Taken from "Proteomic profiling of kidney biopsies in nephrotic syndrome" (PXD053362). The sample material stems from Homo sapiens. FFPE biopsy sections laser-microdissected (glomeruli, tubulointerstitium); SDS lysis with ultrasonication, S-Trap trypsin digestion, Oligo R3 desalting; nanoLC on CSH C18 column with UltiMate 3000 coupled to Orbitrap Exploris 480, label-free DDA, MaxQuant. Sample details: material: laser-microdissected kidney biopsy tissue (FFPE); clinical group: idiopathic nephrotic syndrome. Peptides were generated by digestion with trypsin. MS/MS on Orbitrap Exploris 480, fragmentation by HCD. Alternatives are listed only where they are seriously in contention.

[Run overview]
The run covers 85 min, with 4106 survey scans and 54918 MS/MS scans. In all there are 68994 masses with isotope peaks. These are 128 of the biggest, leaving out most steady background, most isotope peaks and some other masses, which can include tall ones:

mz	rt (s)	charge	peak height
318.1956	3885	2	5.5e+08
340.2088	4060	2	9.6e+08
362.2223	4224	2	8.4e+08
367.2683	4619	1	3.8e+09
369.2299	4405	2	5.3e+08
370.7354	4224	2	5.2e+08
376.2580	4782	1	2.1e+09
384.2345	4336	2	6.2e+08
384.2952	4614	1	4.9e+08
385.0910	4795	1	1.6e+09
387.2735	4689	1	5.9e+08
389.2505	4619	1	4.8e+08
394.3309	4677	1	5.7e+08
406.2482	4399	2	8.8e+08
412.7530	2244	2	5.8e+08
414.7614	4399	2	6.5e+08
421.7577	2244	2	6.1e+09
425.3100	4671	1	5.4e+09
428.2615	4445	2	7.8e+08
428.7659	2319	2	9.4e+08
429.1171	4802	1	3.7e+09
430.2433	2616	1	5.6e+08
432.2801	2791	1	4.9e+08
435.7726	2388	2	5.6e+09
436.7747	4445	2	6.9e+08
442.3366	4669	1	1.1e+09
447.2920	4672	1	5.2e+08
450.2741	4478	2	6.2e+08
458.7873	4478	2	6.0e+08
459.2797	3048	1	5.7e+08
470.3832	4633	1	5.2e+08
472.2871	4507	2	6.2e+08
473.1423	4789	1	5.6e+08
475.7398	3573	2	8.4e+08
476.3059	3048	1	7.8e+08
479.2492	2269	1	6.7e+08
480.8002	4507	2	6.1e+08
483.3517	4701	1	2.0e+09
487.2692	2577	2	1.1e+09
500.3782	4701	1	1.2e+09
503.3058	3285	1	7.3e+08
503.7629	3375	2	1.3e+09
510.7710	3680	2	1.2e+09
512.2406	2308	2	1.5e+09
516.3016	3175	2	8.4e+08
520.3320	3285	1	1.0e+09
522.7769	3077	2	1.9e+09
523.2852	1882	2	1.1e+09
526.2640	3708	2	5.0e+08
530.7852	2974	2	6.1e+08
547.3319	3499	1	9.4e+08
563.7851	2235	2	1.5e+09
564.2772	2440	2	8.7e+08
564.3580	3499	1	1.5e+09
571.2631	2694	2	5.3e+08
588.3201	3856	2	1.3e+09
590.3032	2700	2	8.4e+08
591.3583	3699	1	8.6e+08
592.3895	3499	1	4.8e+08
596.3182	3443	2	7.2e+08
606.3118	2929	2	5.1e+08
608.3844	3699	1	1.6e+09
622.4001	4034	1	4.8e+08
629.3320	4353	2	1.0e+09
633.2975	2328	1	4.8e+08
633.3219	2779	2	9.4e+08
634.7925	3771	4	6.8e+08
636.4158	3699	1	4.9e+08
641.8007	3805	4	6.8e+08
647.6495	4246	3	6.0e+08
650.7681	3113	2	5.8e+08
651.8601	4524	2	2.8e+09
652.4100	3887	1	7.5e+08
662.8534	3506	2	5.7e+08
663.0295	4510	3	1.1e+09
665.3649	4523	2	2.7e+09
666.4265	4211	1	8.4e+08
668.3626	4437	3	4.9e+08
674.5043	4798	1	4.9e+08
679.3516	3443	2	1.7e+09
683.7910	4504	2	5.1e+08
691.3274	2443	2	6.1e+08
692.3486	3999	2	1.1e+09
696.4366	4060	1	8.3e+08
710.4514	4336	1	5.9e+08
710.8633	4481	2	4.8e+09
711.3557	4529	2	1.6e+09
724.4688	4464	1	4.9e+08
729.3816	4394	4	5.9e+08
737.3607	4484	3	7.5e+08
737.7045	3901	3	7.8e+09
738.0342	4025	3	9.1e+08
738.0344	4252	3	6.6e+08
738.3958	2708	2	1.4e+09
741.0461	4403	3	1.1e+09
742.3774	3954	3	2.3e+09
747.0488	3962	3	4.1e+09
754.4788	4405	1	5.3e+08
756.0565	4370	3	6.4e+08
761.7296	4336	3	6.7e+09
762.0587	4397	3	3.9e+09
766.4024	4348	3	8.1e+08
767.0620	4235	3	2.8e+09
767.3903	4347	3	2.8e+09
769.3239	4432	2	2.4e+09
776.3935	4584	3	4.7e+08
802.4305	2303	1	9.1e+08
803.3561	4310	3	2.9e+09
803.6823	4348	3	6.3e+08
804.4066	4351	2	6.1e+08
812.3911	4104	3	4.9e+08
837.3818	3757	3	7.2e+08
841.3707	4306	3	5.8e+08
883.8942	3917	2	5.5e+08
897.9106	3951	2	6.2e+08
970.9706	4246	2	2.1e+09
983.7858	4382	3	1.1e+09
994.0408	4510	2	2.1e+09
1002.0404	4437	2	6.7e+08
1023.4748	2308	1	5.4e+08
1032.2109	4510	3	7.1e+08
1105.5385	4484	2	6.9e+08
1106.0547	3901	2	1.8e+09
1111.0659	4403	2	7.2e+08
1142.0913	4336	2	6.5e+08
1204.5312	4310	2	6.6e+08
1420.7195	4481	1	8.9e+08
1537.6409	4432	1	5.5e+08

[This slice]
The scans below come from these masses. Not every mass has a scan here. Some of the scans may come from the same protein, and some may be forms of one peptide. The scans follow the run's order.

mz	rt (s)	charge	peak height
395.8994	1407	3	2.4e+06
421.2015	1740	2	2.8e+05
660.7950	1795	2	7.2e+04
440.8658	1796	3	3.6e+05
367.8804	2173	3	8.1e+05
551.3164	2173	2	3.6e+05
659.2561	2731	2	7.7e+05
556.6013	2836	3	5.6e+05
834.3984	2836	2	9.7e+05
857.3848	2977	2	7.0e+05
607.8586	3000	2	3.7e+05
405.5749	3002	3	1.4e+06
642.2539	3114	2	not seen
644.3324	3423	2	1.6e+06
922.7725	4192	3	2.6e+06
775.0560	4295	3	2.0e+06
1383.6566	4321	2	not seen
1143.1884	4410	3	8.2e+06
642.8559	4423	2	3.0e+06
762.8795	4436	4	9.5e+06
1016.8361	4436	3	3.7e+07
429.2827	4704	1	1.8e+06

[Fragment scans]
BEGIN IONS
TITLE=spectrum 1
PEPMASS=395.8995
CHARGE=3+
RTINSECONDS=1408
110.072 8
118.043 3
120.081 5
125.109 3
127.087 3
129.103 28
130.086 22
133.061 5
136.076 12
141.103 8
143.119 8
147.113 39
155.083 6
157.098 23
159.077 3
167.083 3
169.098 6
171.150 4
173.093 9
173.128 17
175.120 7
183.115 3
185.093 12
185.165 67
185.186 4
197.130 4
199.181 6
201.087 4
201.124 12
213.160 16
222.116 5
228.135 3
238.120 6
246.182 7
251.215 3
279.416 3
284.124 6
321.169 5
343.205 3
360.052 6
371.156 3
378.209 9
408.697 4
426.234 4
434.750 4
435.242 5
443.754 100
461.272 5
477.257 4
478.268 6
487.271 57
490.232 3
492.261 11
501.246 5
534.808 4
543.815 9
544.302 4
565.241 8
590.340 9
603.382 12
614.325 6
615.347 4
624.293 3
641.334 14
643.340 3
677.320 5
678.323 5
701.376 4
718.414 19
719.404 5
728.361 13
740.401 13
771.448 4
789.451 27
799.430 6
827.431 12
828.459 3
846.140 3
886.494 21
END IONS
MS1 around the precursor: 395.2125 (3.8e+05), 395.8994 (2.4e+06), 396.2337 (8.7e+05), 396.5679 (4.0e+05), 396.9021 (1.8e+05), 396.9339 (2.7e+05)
Assignment: VLSTDILTAPR
Match probability: 70%
Also possible: something else (30%)
Source protein: Ral GTPase-activating protein subunit alpha-2 (RALGAPA2, Q2PPJ7), if the peptide is right
Fragment ions: 443.754 = y8++ | 185.165 = a2 | 487.271 = y9++ | 886.494 = y8 | 213.160 = b2 | 543.815 = y10++ | 175.120 = y1 | 478.268 = y9-H2O++ | 435.242 = y8-NH3++ | 434.750 = y8-H2O++ | 534.808 = y10-H2O++ | 343.205 = y3

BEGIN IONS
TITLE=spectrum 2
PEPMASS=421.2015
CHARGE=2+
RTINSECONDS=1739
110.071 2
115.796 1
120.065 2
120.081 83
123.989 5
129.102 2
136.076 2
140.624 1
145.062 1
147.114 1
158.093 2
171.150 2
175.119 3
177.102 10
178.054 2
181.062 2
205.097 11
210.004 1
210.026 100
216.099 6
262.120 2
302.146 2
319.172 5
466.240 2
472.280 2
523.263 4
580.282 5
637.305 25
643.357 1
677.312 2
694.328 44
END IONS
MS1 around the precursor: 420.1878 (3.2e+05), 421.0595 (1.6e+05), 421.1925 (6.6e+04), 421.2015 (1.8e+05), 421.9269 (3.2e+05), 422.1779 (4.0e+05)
Assignment: FGGGGFGSR
Match probability: 99%
Source protein: Keratin, type II cytoskeletal 2 epidermal (KRT2, P35908) (or a close relative), a common contaminant
Fragment ions: 120.081 = immonium F | 694.328 = y8 | 637.305 = y7 | 205.097 = b2 | 177.102 = a2 | 319.172 = y3 | 580.282 = y6 | 523.263 = y5 | 175.119 = y1 | 262.120 = b3 | 158.093 = y1-NH3 | 466.240 = y4 | 302.146 = y3-NH3 | 145.062 = internal-GS

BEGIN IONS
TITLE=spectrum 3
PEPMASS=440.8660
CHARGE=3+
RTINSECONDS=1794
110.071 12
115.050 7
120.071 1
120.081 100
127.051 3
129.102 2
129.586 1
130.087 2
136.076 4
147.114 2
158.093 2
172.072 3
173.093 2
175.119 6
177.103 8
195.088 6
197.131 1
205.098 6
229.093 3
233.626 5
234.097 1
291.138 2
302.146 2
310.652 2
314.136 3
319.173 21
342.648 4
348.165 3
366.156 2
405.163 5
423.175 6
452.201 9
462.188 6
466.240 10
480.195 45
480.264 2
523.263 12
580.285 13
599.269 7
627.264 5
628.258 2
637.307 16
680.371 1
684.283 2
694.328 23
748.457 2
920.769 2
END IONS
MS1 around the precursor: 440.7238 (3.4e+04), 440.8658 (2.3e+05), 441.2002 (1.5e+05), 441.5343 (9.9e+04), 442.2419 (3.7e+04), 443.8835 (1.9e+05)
Compared with scan 2, this peptide measures about 479.19 Da heavier. The peaks in common include scan 2's y1, y3, y4, y5, y6, y7 and y8. Shifted by that mass: that scan's b2 to 684.283 (b9 here).
Assignment: HGGGGGGFGGGGFGSR
Match probability: 99%
Source protein: Keratin, type II cytoskeletal 2 epidermal (KRT2, P35908) (or a close relative), a common contaminant
Fragment ions: 120.081 = immonium F | 480.195 = b7 | 694.328 = y8 | 319.173 = y3 | 637.307 = y7 | 580.285 = y6 | 523.263 = y5 | 110.071 = immonium H | 466.240 = y4 | 452.201 = a7 | 177.103 = internal-GF-CO | 599.269 = a8 | 115.050 = internal-GG | 462.188 = b7-H2O | 175.119 = y1 | 195.088 = b2 | 423.175 = b6 | 205.098 = internal-GF | 233.626 = y4++ | 627.264 = b8 | 405.163 = b6-H2O | 342.648 = b9++ | 314.136 = b8++ | 229.093 = internal-GGGG | 172.072 = internal-GGG | 302.146 = y3-NH3 | 158.093 = y1-NH3 | 684.283 = b9 | 366.156 = b5 | 234.097 = b3-H2O

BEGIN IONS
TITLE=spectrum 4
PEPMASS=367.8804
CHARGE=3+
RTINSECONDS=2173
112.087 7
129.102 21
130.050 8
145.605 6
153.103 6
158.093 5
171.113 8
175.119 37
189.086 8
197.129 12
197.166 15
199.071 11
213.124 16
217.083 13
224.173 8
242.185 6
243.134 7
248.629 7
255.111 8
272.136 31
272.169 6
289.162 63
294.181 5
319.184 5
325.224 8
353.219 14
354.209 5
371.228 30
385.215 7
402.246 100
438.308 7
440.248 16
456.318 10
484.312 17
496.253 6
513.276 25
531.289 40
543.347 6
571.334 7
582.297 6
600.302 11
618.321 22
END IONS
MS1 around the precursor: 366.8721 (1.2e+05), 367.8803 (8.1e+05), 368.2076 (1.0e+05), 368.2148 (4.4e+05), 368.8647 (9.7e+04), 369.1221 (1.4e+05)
Assignment: KIEISELNR
Match probability: 99%
Source protein: Keratin, type II cytoskeletal 1 (KRT1, P04264) (or a close relative), a common contaminant
Fragment ions: 402.246 = y3 | 289.162 = y2 | 531.289 = y4 | 175.119 = y1 | 272.136 = y2-NH3 | 371.228 = b3 | 513.276 = y4-H2O | 618.321 = y5 | 484.312 = b4 | 353.219 = b3-H2O | 217.083 = internal-SE | 199.071 = internal-SE-H2O | 456.318 = a4 | 224.173 = b2-H2O | 189.086 = internal-SE-CO | 112.087 = immonium R-NH3 | 243.134 = internal-IE | 385.215 = y3-NH3 | 242.185 = b2 | 158.093 = y1-NH3

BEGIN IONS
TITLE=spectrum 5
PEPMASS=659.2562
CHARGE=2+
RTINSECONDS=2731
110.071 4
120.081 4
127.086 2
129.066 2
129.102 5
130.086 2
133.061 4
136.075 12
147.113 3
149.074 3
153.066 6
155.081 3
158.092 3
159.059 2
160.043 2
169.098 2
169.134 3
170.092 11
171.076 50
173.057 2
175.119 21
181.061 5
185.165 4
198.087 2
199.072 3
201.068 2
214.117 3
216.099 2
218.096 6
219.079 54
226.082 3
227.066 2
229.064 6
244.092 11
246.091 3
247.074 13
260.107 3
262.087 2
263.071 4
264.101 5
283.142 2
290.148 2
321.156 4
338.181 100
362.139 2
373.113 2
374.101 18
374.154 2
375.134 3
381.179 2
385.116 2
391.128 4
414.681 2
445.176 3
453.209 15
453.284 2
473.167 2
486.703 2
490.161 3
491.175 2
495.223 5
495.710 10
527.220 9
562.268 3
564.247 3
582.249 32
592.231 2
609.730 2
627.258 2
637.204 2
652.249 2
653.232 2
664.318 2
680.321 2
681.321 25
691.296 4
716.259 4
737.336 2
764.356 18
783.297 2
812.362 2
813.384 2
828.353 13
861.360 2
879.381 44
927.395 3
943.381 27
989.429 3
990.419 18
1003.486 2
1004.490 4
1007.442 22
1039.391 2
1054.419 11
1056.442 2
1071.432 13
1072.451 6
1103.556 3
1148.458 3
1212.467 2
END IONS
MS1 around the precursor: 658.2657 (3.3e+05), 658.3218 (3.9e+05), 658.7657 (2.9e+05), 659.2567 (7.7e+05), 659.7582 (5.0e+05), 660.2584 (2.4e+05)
Assignment: N[Deamidated]MQDM[Oxidation]VEDYR
Match probability: 99%
Source protein: Keratin, type II cytoskeletal 1 (KRT1, P04264) (or a close relative), a common contaminant
Fragment ions: 338.181 = y2 | 219.079 = a2 | 879.381 = y7-CH4SO | 582.249 = y4 | 943.381 = y7 | 681.321 = y5 | 1007.442 = y8-CH4SO | 175.119 = y1 | 764.356 = y6-CH4SO | 453.209 = y3 | 828.353 = y6 | 247.074 = b2 | 1071.432 = y8 | 136.075 = immonium Y | 1054.419 = y8-NH3 | 244.092 = internal-QD | 527.220 = y8-H2O++ | 229.064 = b2-H2O | 321.156 = y2-NH3 | 391.128 = internal-QDM[Oxidation] | 263.071 = internal-DM[Oxidation] | 490.161 = b4 | 564.247 = y4-H2O | 375.134 = b3 | 158.092 = y1-NH3 | 260.107 = internal-MQ | 414.681 = y6++ | 216.099 = internal-QD-CO | 637.204 = b5 | 362.139 = internal-DM[Oxidation]V | 627.258 = precursor-CH4SO++

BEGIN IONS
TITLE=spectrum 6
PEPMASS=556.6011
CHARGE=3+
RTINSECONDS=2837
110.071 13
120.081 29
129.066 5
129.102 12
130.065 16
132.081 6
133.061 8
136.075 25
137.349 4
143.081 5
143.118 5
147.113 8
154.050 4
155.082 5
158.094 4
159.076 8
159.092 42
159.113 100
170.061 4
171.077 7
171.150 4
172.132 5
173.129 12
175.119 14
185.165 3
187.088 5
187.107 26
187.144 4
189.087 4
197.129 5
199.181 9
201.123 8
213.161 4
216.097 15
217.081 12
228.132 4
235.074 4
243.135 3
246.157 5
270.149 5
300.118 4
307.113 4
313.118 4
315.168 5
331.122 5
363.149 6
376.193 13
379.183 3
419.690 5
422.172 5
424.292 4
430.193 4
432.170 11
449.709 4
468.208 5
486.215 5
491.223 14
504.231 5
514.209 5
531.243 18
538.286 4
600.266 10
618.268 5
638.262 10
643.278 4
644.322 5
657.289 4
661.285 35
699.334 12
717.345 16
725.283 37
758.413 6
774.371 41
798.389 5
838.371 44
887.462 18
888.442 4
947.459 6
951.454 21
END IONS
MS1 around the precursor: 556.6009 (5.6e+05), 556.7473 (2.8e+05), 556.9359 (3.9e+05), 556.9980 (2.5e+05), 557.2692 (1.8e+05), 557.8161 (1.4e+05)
Assignment: SVTDTNVILSM[Oxidation]DNSR
Match probability: 99%
Source protein: Keratin, type II cytoskeletal 2 epidermal (KRT2, P35908) (or a close relative), a common contaminant
Fragment ions: 159.113 = a2 | 838.371 = y7 | 774.371 = y7-CH4SO | 725.283 = y6 | 661.285 = y6-CH4SO | 187.107 = b2 | 951.454 = y8 | 887.462 = y8-CH4SO | 717.345 = b7 | 216.097 = internal-TN | 175.119 = y1 | 491.223 = y4 | 376.193 = y3 | 217.081 = internal-TD | 173.129 = internal-VT-CO | 699.334 = b7-H2O | 432.170 = internal-TDTN | 600.266 = b6-H2O | 638.262 = y5 | 201.123 = internal-VT | 363.149 = y6++ | 618.268 = b6 | 486.215 = b5-H2O | 331.122 = internal-DTN | 419.690 = y7++ | 315.168 = internal-TNV | 270.149 = b3-H2O | 504.231 = b5 | 235.074 = internal-SM[Oxidation] | 213.161 = internal-VI | 189.087 = internal-TD-CO | 158.094 = y1-NH3 | 430.193 = internal-DTNV | 185.165 = internal-VI-CO

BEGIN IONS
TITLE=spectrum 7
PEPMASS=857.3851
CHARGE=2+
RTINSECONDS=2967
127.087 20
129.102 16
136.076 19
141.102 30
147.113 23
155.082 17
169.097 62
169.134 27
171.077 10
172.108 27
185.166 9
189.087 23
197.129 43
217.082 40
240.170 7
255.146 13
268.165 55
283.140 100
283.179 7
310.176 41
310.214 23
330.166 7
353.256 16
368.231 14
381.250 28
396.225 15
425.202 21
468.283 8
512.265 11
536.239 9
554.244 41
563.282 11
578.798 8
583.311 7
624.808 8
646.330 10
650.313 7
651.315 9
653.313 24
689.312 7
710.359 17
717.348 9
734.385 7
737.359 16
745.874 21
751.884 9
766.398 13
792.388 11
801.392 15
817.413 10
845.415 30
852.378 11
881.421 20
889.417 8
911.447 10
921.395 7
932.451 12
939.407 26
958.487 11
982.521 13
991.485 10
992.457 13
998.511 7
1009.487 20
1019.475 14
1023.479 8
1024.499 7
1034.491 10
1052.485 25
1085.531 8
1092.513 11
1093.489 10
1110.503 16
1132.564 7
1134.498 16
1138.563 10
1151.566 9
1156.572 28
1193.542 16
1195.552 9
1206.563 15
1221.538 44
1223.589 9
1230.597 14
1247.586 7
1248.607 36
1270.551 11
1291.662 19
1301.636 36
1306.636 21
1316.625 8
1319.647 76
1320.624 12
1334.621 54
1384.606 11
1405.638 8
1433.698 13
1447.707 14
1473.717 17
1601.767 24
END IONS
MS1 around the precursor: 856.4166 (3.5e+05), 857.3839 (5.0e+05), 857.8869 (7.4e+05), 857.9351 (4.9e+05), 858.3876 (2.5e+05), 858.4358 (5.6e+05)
Assignment: SELNNM[Oxidation]QDLVEDYK
Match probability: 99%
Source protein: Keratin, type II cytoskeletal 2 epidermal (KRT2, P35908) (or a close relative), a common contaminant
Fragment ions: 554.244 = y4 | 310.176 = y2 | 217.082 = b2 | 653.313 = y5 | 147.113 = y1 | 189.087 = a2 | 425.202 = y3 | 1009.487 = y8 | 881.421 = y7 | 136.076 = immonium Y | 129.102 = y1-H2O | 1206.563 = y10-CH4SO | 1433.698 = y12-CH4SO | 766.398 = y6 | 992.457 = y8-NH3 | 1384.606 = y11 | 1270.551 = y10 | 1092.513 = y9-CH4SO | 991.485 = y8-H2O | 536.239 = y4-H2O | 330.166 = b3

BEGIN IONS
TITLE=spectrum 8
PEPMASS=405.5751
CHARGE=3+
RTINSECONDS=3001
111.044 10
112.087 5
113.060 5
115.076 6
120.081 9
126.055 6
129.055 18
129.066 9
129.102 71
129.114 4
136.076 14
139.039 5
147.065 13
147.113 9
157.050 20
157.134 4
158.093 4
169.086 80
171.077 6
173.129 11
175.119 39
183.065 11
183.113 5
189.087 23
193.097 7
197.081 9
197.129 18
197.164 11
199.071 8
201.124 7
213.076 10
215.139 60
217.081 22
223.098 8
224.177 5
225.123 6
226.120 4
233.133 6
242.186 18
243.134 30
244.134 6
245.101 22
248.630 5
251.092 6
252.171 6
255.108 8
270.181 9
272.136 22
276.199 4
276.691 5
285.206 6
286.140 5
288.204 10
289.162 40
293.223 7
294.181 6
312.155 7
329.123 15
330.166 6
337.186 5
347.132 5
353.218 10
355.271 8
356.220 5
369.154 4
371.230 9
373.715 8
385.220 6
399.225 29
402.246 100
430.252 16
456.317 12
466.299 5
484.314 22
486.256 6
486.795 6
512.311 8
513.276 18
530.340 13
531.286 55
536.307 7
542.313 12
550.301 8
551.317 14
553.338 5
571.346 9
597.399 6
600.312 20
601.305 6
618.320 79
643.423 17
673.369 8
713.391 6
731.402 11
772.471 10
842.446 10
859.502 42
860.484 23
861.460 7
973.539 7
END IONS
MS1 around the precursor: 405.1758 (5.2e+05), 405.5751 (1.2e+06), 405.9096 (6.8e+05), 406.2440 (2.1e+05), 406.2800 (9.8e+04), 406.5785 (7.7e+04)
Against scan 4, the neutral mass is about 113.08 Da heavier. Shared peaks include scan 4's y1, y2, y3, y4 and y5. Shifted by that mass: that scan's b2 to 355.271 (b3 here), b3 to 484.314 (b4 here), b4 to 597.399 (b5 here).
Assignment: IKIEISELNR
Match probability: 99%
Source protein: Keratin, type II cytoskeletal 2 epidermal (KRT2, P35908) (or a close relative), a common contaminant
Fragment ions: 402.246 = y3 | 618.320 = y5 | 531.286 = y4 | 289.162 = y2 | 175.119 = y1 | 484.314 = b4 | 272.136 = y2-NH3 | 600.312 = y5-H2O | 513.276 = y4-H2O | 242.186 = b2 | 551.317 = y9++ | 456.317 = a4 | 542.313 = y9-H2O++ | 731.402 = y6 | 353.218 = internal-KIE-H2O | 371.230 = internal-KIE | 355.271 = b3 | 312.155 = internal-EIS-H2O | 973.539 = y8 | 385.220 = y3-NH3 | 597.399 = b5 | 330.166 = internal-EIS | 713.391 = y6-H2O | 356.220 = internal-IEI | 112.087 = immonium R-NH3 | 224.177 = b2-H2O | 466.299 = b4-H2O | 129.114 = immonium R | 158.093 = y1-NH3

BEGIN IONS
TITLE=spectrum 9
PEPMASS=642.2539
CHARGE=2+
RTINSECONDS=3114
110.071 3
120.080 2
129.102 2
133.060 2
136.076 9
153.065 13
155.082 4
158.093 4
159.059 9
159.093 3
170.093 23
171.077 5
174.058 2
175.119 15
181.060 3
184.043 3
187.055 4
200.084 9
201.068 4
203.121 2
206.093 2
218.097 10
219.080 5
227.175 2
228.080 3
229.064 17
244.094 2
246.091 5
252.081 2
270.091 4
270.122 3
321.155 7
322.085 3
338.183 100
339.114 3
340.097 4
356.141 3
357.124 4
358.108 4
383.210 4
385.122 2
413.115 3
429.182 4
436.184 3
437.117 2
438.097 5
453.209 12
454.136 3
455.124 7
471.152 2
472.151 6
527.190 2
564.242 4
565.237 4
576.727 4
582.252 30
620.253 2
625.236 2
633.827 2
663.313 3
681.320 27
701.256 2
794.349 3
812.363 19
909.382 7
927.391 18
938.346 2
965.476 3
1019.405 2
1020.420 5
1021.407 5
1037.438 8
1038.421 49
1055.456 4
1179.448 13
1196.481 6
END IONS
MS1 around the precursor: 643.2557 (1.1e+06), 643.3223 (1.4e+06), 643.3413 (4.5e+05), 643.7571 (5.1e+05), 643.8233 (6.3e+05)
Relative to scan 5, the neutral mass is about 34.00 Da lighter. The peaks in common include scan 5's y1, y2, y3, y4 and y5.
Assignment: NMQ[Ammonia-loss]DMVEDYR
Match probability: 75%
Also possible: something else (25%)
Source protein: Keratin, type II cytoskeletal 1 (KRT1, P04264) (or a close relative), a common contaminant, if the peptide is right
Fragment ions: 338.183 = y2 | 1038.421 = y8 | 582.252 = y4 | 681.320 = y5 | 812.363 = y6 | 927.391 = y7 | 229.064 = b2-NH3 | 175.119 = y1 | 453.209 = y3 | 218.097 = a2 | 136.076 = immonium Y | 909.382 = y7-H2O | 321.155 = y2-NH3 | 455.124 = b4-NH3 | 472.151 = b4 | 246.091 = b2 | 1020.420 = y8-H2O | 1021.407 = y8-NH3 | 357.124 = b3 | 358.108 = internal-MQ[Ammonia-loss]D | 564.242 = y4-H2O | 340.097 = b3-NH3 | 576.727 = y9-NH3++ | 158.093 = y1-NH3 | 454.136 = b4-H2O | 436.184 = y3-NH3 | 794.349 = y6-H2O | 339.114 = b3-H2O | 228.080 = b2-H2O | 663.313 = y5-H2O

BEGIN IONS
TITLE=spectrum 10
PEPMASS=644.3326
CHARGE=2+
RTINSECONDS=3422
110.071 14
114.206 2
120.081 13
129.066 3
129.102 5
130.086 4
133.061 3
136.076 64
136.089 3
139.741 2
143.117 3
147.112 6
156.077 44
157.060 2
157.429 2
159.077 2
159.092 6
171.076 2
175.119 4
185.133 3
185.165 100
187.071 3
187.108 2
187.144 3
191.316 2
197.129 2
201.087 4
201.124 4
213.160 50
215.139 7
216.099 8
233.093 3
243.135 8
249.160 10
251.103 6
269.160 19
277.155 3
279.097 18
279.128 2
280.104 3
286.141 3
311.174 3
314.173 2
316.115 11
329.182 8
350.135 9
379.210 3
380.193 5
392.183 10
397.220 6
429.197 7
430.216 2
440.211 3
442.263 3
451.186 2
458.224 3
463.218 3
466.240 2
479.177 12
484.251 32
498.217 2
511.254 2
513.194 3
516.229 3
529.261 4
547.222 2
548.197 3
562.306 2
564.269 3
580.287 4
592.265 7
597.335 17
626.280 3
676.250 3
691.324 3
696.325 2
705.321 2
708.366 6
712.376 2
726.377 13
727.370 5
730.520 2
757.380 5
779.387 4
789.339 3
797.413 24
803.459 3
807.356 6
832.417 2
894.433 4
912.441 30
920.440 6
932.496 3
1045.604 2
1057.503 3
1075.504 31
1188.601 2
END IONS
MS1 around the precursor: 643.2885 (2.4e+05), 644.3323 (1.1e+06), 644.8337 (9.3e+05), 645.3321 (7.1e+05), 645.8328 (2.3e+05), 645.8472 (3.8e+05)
Assignment: VLYDAEISQIH
Match probability: 99%
Source protein: Keratin, type II cytoskeletal 2 epidermal (KRT2, P35908) (or a close relative), a common contaminant
Fragment ions: 185.165 = a2 | 136.076 = immonium Y | 213.160 = b2 | 156.077 = y1 | 484.251 = y4 | 1075.504 = y9 | 912.441 = y8 | 797.413 = y7 | 269.160 = y2 | 279.097 = internal-YD | 597.335 = y5 | 110.071 = immonium H | 726.377 = y6 | 479.177 = internal-YDAE | 316.115 = internal-DAE | 392.183 = internal-LYD | 249.160 = internal-LY-CO | 350.135 = internal-YDA | 216.099 = internal-SQ | 329.182 = internal-ISQ | 243.135 = internal-EI | 215.139 = internal-EI-CO | 429.197 = internal-DAEI | 708.366 = y6-H2O | 397.220 = y3 | 251.103 = internal-YD-CO | 380.193 = y3-NH3 | 201.124 = internal-IS | 201.087 = internal-AE | 894.433 = y8-H2O | 187.071 = internal-DA | 311.174 = internal-ISQ-H2O | 1057.503 = y9-H2O | 463.218 = internal-LYDA | 277.155 = internal-LY | 379.210 = y3-H2O | 442.263 = internal-ISQI | 691.324 = b6 | 458.224 = internal-EISQ | 466.240 = y4-H2O | 159.077 = internal-DA-CO | 314.173 = internal-AEI

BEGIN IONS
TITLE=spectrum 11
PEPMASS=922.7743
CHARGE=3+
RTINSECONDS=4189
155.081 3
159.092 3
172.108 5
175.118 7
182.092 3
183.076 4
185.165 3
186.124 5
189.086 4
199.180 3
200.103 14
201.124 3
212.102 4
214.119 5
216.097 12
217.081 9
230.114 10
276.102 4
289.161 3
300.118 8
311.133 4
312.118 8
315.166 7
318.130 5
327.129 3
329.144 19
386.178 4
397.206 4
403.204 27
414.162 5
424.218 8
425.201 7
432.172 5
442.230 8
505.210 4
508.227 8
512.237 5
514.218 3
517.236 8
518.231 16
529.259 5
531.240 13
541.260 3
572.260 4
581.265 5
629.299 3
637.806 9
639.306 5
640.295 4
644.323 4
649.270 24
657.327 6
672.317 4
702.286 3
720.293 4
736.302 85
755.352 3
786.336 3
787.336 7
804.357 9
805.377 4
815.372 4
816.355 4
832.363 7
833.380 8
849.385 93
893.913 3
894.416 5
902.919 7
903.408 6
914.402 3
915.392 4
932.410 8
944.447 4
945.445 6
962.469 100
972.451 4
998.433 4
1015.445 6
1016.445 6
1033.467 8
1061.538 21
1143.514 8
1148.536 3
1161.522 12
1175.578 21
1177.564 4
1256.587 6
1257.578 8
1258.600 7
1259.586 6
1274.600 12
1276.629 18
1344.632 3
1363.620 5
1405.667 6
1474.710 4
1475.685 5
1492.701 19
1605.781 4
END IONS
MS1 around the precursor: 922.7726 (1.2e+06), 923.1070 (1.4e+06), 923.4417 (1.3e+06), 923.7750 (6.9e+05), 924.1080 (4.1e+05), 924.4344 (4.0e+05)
Assignment: QAELSQM[Oxidation]QTQISETNVILSMDNNR
Match probability: 99%
Source protein: Keratin, type II cytoskeletal 1 (KRT1, P04264) (or a close relative), a common contaminant
Fragment ions: 962.469 = y8 | 849.385 = y7 | 736.302 = y6 | 403.204 = y3 | 649.270 = y5 | 1061.538 = y9 | 1175.578 = y10 | 329.144 = b3 | 1492.701 = y13 | 1276.629 = y11 | 518.231 = y4 | 200.103 = b2 | 1161.522 = b10 | 1274.600 = b11 | 216.097 = internal-SQ | 230.114 = internal-QT | 217.081 = internal-SE | 804.357 = b7 | 1033.467 = b9 | 932.410 = b8 | 442.230 = b4 | 1257.578 = b11-NH3 | 300.118 = internal-SET-H2O | 1143.514 = b10-H2O | 424.218 = b4-H2O | 312.118 = b3-NH3 | 175.118 = y1 | 425.201 = y7++ | 787.336 = b7-NH3 | 315.166 = internal-TNV | 832.363 = y7-NH3 | 1256.587 = b11-H2O | 1016.445 = b9-H2O 13C | 1405.667 = y12 | 1015.445 = b9-H2O | 945.445 = y8-NH3 | 639.306 = b6-H2O | 318.130 = internal-SET | 512.237 = b5-NH3 | 1475.685 = y13-NH3 | 172.108 = a2 | 214.119 = internal-NV | 529.259 = b5 | 186.124 = internal-NV-CO | 432.172 = internal-SETN | 1605.781 = y14 | 640.295 = b6-NH3 | 212.102 = internal-QT-H2O | 189.086 = internal-SE-CO | 276.102 = internal-QM[Oxidation] | 183.076 = b2-NH3 | 386.178 = y3-NH3 | 311.133 = b3-H2O | 915.392 = b8-NH3 | 201.124 = internal-LS | 786.336 = b7-H2O | 182.092 = b2-H2O | 914.402 = b8-H2O | 289.161 = y2

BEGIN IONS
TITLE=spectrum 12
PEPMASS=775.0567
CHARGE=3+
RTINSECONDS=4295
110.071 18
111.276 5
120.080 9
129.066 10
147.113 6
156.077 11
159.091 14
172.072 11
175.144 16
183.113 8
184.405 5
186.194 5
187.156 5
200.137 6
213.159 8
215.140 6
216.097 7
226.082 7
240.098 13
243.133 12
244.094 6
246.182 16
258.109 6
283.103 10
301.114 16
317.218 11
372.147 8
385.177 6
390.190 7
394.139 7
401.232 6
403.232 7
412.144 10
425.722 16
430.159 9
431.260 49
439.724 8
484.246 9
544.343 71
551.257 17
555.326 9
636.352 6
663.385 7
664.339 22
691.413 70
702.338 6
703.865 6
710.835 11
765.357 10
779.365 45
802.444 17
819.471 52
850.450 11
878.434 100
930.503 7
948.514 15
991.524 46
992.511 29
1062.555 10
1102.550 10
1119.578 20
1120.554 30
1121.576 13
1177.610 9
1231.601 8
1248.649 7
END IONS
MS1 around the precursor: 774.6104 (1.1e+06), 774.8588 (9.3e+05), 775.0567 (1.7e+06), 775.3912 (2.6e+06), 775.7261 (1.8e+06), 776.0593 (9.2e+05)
Assignment: AKINQGWLDSSRSLM[Oxidation]EQDVK with an M+2 precursor
Match probability: 25%
Also possible: something else (75%)
Source protein: Fermitin family homolog 2 (FERMT2, Q96AC1), if the peptide is right
Fragment ions: 878.434 = y7 | 246.182 = y2 | 159.091 = immonium W | 1121.576 = y9 | 765.357 = y6 | 555.326 = b5 | 439.724 = y7++ | 183.113 = b2-NH3 | 200.137 = b2 | 147.113 = y1

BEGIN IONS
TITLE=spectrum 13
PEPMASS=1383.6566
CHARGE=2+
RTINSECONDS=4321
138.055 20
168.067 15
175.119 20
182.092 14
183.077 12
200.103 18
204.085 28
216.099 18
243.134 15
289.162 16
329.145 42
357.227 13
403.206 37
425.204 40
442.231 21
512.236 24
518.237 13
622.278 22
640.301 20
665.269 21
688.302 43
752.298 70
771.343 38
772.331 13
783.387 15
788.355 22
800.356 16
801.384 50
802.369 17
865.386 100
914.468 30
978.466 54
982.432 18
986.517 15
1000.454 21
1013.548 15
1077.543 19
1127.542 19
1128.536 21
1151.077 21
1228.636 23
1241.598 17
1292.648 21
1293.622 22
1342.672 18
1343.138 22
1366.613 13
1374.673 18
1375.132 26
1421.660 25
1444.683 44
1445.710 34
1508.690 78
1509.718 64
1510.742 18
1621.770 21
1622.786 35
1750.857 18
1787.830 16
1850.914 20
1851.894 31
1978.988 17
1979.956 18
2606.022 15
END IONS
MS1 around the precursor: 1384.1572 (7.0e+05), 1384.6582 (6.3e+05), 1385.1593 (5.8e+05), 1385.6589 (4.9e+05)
The same neutral mass as scan 11, at another charge, but 2 min later. A modification may sit on another residue here, which would move the fragments between the two sites. The peaks in common include scan 11's b2, b3, b4, y1, y2, y3 and y4.
Assignment: QAELSQMQTQISETNVILSM[Oxidation]DNNR
Match probability: 99%
Source protein: Keratin, type II cytoskeletal 1 (KRT1, P04264) (or a close relative), a common contaminant
Fragment ions: 865.386 = y7 | 1508.690 = y13 | 752.298 = y6 | 978.466 = y8 | 801.384 = y7-CH4SO | 688.302 = y6-CH4SO | 329.145 = b3 | 425.204 = b4-NH3 | 771.343 = b7-NH3 | 403.206 = y3 | 1622.786 = y14 13C | 914.468 = y8-CH4SO | 1375.132 = precursor-NH3++ | 1421.660 = y12 | 512.236 = b5-NH3 | 1228.636 = y11-CH4SO | 788.355 = b7 | 1292.648 = y11 | 1621.770 = y14 | 665.269 = y5 | 442.231 = b4 | 1000.454 = b9-NH3 | 175.119 = y1 | 640.301 = b6-NH3 | 1850.914 = y16 | 1077.543 = y9 | 1374.673 = precursor-H2O++ | 216.099 = internal-SQ | 200.103 = b2 | 1241.598 = b11-NH3 | 1978.988 = y17 | 289.162 = y2 | 243.134 = internal-EL | 182.092 = b2-H2O | 518.237 = y4 | 183.077 = b2-NH3

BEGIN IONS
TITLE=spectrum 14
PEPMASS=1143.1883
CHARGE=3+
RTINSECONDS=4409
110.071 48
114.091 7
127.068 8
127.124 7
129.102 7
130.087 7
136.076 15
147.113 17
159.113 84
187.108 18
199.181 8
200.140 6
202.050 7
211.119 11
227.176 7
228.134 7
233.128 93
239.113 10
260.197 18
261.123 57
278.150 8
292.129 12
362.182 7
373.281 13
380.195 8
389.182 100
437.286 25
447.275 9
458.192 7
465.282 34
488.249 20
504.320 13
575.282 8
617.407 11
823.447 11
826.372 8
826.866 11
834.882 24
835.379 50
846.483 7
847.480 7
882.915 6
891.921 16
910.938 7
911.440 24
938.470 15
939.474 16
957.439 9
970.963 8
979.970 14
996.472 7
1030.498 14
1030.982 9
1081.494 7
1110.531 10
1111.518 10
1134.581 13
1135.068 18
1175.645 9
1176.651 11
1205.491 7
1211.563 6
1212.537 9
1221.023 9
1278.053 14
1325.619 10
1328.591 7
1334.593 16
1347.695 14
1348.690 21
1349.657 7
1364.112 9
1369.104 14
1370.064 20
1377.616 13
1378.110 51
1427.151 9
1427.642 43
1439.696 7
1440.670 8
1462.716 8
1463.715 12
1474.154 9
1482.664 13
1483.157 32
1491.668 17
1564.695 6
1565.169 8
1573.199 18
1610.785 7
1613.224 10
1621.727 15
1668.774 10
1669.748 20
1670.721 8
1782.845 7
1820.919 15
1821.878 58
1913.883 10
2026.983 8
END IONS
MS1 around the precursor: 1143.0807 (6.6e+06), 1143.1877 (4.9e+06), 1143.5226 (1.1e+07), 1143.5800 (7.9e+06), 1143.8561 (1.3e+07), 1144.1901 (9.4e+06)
Assignment: none found

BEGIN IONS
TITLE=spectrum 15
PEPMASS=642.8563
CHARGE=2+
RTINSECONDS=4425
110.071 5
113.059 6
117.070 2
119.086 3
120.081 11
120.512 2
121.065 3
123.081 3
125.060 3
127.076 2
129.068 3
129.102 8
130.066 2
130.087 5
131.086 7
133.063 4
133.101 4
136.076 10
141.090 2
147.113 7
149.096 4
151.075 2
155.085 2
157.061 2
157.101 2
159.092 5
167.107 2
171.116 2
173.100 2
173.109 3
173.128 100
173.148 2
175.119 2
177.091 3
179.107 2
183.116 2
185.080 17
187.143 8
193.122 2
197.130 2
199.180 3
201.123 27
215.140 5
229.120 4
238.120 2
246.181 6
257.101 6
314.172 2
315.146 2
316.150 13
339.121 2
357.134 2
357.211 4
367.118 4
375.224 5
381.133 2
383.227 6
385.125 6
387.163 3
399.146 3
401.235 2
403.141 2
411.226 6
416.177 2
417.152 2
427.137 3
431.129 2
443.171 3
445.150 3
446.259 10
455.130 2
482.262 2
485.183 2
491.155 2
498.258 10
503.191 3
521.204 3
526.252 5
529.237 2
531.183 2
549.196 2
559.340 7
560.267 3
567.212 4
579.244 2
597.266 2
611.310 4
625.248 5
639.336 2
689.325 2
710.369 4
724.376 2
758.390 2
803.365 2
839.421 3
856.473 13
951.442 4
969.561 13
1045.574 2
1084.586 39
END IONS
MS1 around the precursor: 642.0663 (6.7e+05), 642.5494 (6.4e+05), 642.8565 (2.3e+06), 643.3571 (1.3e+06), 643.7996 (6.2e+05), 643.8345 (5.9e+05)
Assignment: SLDLD[Dehydrated]SIIAEVK
Match probability: 70%
Also possible: SLDLDS[Dehydrated]IIAEVK (15%)
Localization is not certain.
Source protein: Keratin, type II cytoskeletal 1 (KRT1, P04264) (or a close relative), a common contaminant
Fragment ions, taking the likeliest candidate: 173.128 = a2 | 1084.586 = y10 | 201.123 = b2 | 856.473 = y8 | 969.561 = y9 | 316.150 = b3 | 498.258 = a5 | 446.259 = y4 | 129.102 = y1-H2O | 559.340 = y5 | 147.113 = y1 | 411.226 = b4-H2O | 246.181 = y2 | 526.252 = b5 | 375.224 = y3 | 130.087 = y1-NH3 | 357.211 = y3-H2O | 229.120 = internal-LD | 314.172 = internal-IAE | 183.116 = b2-H2O

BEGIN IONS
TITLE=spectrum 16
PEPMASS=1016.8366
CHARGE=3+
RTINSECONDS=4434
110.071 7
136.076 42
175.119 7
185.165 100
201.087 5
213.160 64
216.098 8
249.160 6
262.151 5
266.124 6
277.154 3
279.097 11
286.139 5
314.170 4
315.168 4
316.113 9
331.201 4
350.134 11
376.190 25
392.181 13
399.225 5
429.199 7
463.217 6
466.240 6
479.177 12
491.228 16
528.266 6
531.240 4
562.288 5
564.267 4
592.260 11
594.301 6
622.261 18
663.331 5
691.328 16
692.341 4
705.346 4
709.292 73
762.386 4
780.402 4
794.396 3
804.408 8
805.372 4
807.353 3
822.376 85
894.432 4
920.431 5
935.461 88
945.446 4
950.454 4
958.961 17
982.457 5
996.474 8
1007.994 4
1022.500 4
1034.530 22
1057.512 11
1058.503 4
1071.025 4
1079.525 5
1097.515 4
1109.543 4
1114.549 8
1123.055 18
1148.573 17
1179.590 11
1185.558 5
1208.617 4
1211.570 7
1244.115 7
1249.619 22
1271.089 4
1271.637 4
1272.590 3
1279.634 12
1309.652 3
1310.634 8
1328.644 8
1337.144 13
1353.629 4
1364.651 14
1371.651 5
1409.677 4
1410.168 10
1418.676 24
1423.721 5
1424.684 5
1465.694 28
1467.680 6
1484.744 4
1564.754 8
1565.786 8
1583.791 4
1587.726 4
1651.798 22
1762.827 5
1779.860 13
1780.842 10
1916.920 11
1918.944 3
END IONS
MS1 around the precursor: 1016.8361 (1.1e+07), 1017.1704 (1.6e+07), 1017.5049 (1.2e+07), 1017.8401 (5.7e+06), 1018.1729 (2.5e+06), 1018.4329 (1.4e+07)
Compared with scan 10, this peptide measures about 1760.84 Da heavier. Recurring here: that scan's b2 and b6. Moved by the same mass: scan 10's y1 to 1916.920 (y17 here).
Assignment: VLYDAEISQIHQSVTDTNVILSMDNSR
Match probability: 99%
Source protein: Keratin, type II cytoskeletal 2 epidermal (KRT2, P35908) (or a close relative), a common contaminant
Fragment ions: 185.165 = a2 | 935.461 = y8 | 822.376 = y7 | 709.292 = y6 | 213.160 = b2 | 136.076 = immonium Y | 1465.694 = y13 | 376.190 = y3 | 1418.676 = y25++ | 1249.619 = y11 | 1034.530 = y9 | 1651.798 = y15 | 622.261 = y5 | 1123.055 = y20++ | 1148.573 = y10 | 958.961 = y17++ | 691.328 = b6 | 491.228 = y4 | 1364.651 = y12 | 1337.144 = b24++ | 392.181 = internal-LYD | 1779.860 = y16 | 479.177 = internal-YDAE | 1279.634 = b23++ | 350.134 = internal-YDA | 279.097 = internal-YD | 1179.590 = y21++ | 1057.512 = b19++ | 1916.920 = y17 | 1410.168 = y25-NH3++ | 316.113 = internal-DAE | 1565.786 = b14-H2O | 1564.754 = y14 | 804.408 = b7 | 1114.549 = y20-NH3++ | 1328.644 = b24-NH3++ | 216.098 = internal-SQ | 429.199 = internal-DAEI | 110.071 = immonium H | 1244.115 = y22++ | 175.119 = y1 | 266.124 = internal-HQ | 249.160 = internal-LY-CO | 463.217 = internal-LYDA | 466.240 = internal-SQIH | 1762.827 = y16-NH3 | 663.331 = a6 | 562.288 = b5 | 201.087 = internal-AE | 1079.525 = y19++ | 262.151 = y2 | 1409.677 = y25-H2O++ | 1583.791 = b14 | 950.454 = y17-NH3++ | 1484.744 = b13 | 1071.025 = y19-NH3++ | 314.170 = internal-AEI | 315.168 = internal-QSV | 1007.994 = b18++ | 277.154 = internal-LY

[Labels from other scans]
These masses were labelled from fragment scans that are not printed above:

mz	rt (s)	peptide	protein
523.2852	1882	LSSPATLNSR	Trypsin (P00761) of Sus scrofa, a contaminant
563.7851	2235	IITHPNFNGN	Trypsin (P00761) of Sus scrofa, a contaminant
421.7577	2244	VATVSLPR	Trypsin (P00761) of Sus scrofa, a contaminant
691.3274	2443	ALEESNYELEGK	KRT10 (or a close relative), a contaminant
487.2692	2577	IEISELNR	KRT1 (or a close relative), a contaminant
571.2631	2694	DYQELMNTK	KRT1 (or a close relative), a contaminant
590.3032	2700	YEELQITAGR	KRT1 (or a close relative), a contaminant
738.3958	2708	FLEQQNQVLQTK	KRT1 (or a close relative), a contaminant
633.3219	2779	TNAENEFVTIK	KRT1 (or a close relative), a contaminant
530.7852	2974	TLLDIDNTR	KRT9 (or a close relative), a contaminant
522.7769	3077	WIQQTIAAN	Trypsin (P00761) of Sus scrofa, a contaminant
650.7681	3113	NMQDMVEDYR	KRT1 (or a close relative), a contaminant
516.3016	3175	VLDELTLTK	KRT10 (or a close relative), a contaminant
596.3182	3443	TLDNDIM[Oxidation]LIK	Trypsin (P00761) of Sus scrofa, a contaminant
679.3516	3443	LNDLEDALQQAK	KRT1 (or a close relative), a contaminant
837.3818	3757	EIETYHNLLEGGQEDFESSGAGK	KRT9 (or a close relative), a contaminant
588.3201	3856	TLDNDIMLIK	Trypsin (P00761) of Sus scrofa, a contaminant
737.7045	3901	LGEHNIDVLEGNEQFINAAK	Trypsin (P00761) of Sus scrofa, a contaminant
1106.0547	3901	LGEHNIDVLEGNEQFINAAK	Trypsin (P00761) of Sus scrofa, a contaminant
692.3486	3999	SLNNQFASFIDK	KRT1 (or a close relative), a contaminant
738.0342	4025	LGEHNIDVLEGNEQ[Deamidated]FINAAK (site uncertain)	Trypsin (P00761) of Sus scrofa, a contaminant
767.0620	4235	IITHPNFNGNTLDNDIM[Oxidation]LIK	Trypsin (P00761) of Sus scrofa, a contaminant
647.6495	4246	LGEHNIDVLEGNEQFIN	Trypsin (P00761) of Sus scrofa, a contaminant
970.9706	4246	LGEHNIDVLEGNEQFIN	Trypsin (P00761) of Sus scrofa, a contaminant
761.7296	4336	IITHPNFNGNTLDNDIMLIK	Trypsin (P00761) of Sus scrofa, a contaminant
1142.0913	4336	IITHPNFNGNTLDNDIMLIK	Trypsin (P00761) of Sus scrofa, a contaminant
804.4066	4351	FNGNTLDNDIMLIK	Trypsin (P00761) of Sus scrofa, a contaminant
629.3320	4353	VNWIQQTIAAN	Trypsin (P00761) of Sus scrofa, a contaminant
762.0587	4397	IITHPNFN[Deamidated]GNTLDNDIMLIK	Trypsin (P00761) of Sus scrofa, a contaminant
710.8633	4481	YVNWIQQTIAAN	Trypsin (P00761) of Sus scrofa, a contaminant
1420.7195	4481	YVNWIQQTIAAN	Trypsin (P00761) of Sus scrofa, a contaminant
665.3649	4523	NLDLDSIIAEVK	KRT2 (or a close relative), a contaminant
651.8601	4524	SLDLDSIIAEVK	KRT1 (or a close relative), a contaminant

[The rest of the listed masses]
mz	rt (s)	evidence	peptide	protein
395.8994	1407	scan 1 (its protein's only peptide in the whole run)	VLSTDILTAPR (uncertain)	RALGAPA2, if the peptide is right (rests on one peptide)
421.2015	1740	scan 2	FGGGGFGSR	KRT2 (or a close relative), a contaminant
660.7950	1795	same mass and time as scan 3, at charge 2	HGGGGGGFGGGGFGSR	KRT2 (or a close relative), a contaminant
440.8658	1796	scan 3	HGGGGGGFGGGGFGSR	KRT2 (or a close relative), a contaminant
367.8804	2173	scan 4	KIEISELNR	KRT1 (or a close relative), a contaminant
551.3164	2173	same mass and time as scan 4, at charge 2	KIEISELNR	KRT1 (or a close relative), a contaminant
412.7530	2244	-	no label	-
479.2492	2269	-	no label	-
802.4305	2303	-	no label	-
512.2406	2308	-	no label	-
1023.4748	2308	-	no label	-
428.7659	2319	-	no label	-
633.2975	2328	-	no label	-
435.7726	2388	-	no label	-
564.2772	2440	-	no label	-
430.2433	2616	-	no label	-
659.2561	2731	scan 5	N[Deamidated]MQDM[Oxidation]VEDYR	KRT1 (or a close relative), a contaminant
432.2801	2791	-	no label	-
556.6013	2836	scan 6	SVTDTNVILSM[Oxidation]DNSR	KRT2 (or a close relative), a contaminant
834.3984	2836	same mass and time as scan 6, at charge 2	SVTDTNVILSM[Oxidation]DNSR	KRT2 (or a close relative), a contaminant
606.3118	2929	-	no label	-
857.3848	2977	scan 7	SELNNM[Oxidation]QDLVEDYK	KRT2 (or a close relative), a contaminant
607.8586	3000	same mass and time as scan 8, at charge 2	IKIEISELNR	KRT2 (or a close relative), a contaminant
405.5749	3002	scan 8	IKIEISELNR	KRT2 (or a close relative), a contaminant
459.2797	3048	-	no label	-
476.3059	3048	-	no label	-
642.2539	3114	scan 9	NMQ[Ammonia-loss]DMVEDYR (uncertain)	KRT1 (or a close relative), a contaminant, if the peptide is right
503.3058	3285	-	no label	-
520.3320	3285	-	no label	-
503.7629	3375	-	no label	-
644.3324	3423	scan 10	VLYDAEISQIH	KRT2 (or a close relative), a contaminant
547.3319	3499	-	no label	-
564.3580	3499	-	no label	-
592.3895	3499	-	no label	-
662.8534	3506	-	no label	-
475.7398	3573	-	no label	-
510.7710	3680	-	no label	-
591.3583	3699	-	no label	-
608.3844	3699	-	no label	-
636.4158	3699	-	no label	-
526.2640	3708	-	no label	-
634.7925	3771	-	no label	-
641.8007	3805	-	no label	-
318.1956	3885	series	probably a PEG-type polymer or detergent, in a series with steps of C2H4O	-
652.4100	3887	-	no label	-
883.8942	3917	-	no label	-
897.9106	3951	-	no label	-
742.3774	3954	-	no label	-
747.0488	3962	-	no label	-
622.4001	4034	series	probably a PEG-type polymer or detergent, in a series with steps of C2H4O	-
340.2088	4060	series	probably a PEG-type polymer or detergent, in a series with steps of C2H4O	-
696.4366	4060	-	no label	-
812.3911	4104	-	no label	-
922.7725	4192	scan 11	QAELSQM[Oxidation]QTQISETNVILSMDNNR	KRT1 (or a close relative), a contaminant
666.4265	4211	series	probably a PEG-type polymer or detergent, in a series with steps of C2H4O	-
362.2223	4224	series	probably a PEG-type polymer or detergent, in a series with steps of C2H4O	-
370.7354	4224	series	probably a PEG-type polymer or detergent, in a series with steps of C2H4O	-
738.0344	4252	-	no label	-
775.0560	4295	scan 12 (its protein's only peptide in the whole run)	AKINQGWLDSSRSLM[Oxidation]EQDVK with an M+2 precursor (only a guess)	FERMT2, if the peptide is right (rests on one peptide)
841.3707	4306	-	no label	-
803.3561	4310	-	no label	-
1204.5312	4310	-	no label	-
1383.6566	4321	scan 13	QAELSQMQTQISETNVILSM[Oxidation]DNNR	KRT1 (or a close relative), a contaminant
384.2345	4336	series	probably a PEG-type polymer or detergent, in a series with steps of C2H4O	-
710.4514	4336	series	probably a PEG-type polymer or detergent, in a series with steps of C2H4O	-
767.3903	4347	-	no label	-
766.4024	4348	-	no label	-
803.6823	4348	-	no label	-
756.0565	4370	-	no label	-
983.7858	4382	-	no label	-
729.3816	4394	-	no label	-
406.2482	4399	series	probably a PEG-type polymer or detergent, in a series with steps of C2H4O	-
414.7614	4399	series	probably a PEG-type polymer or detergent, in a series with steps of C2H4O	-
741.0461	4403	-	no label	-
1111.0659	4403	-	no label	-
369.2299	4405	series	probably a PEG-type polymer or detergent, in a series with steps of C2H4O	-
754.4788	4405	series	probably a PEG-type polymer or detergent, in a series with steps of C2H4O	-
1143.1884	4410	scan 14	no label	-
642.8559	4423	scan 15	SLDLD[Dehydrated]SIIAEVK (site uncertain)	KRT1 (or a close relative), a contaminant
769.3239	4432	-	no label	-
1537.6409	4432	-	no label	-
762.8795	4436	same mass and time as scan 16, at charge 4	VLYDAEISQIHQSVTDTNVILSMDNSR	KRT2 (or a close relative), a contaminant
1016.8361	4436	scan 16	VLYDAEISQIHQSVTDTNVILSMDNSR	KRT2 (or a close relative), a contaminant
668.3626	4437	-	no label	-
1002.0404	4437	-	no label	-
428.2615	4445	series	probably a PEG-type polymer or detergent, in a series with steps of C2H4O	-
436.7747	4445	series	probably a PEG-type polymer or detergent, in a series with steps of C2H4O	-
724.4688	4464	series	probably a PEG-type polymer or detergent, in a series with steps of C2H4O	-
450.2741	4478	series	probably a PEG-type polymer or detergent, in a series with steps of C2H4O	-
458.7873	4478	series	probably a PEG-type polymer or detergent, in a series with steps of C2H4O	-
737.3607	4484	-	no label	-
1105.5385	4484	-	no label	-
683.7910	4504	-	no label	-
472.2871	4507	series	probably a PEG-type polymer or detergent, in a series with steps of C2H4O	-
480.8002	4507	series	probably a PEG-type polymer or detergent, in a series with steps of C2H4O	-
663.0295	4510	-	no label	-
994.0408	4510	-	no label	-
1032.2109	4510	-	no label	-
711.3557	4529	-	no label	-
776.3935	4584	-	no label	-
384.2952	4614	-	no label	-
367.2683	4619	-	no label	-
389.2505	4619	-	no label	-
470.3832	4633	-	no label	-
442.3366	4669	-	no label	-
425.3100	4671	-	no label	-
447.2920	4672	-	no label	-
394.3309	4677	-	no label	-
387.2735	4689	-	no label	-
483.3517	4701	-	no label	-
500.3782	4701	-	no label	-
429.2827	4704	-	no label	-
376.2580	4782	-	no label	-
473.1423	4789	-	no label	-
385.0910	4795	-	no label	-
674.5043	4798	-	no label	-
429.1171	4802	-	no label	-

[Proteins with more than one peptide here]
- Scans 2, 3, 6, 7, 8, 10 and 16: 7 peptides of Keratin, type II cytoskeletal 2 epidermal (KRT2, P35908), a common contaminant. These scans cover residues 46-61, 252-265, 315-341 and 392-401 of its 639 residues.
- Scans 4, 5, 11, 13 and 15: 4 peptides of Keratin, type II cytoskeletal 1 (KRT1, P04264), a common contaminant. These scans cover residues 258-267, 320-355 and 395-403 of its 644 residues. 1 of the peptides could also come from a close relative. Scan 9 may belong here too.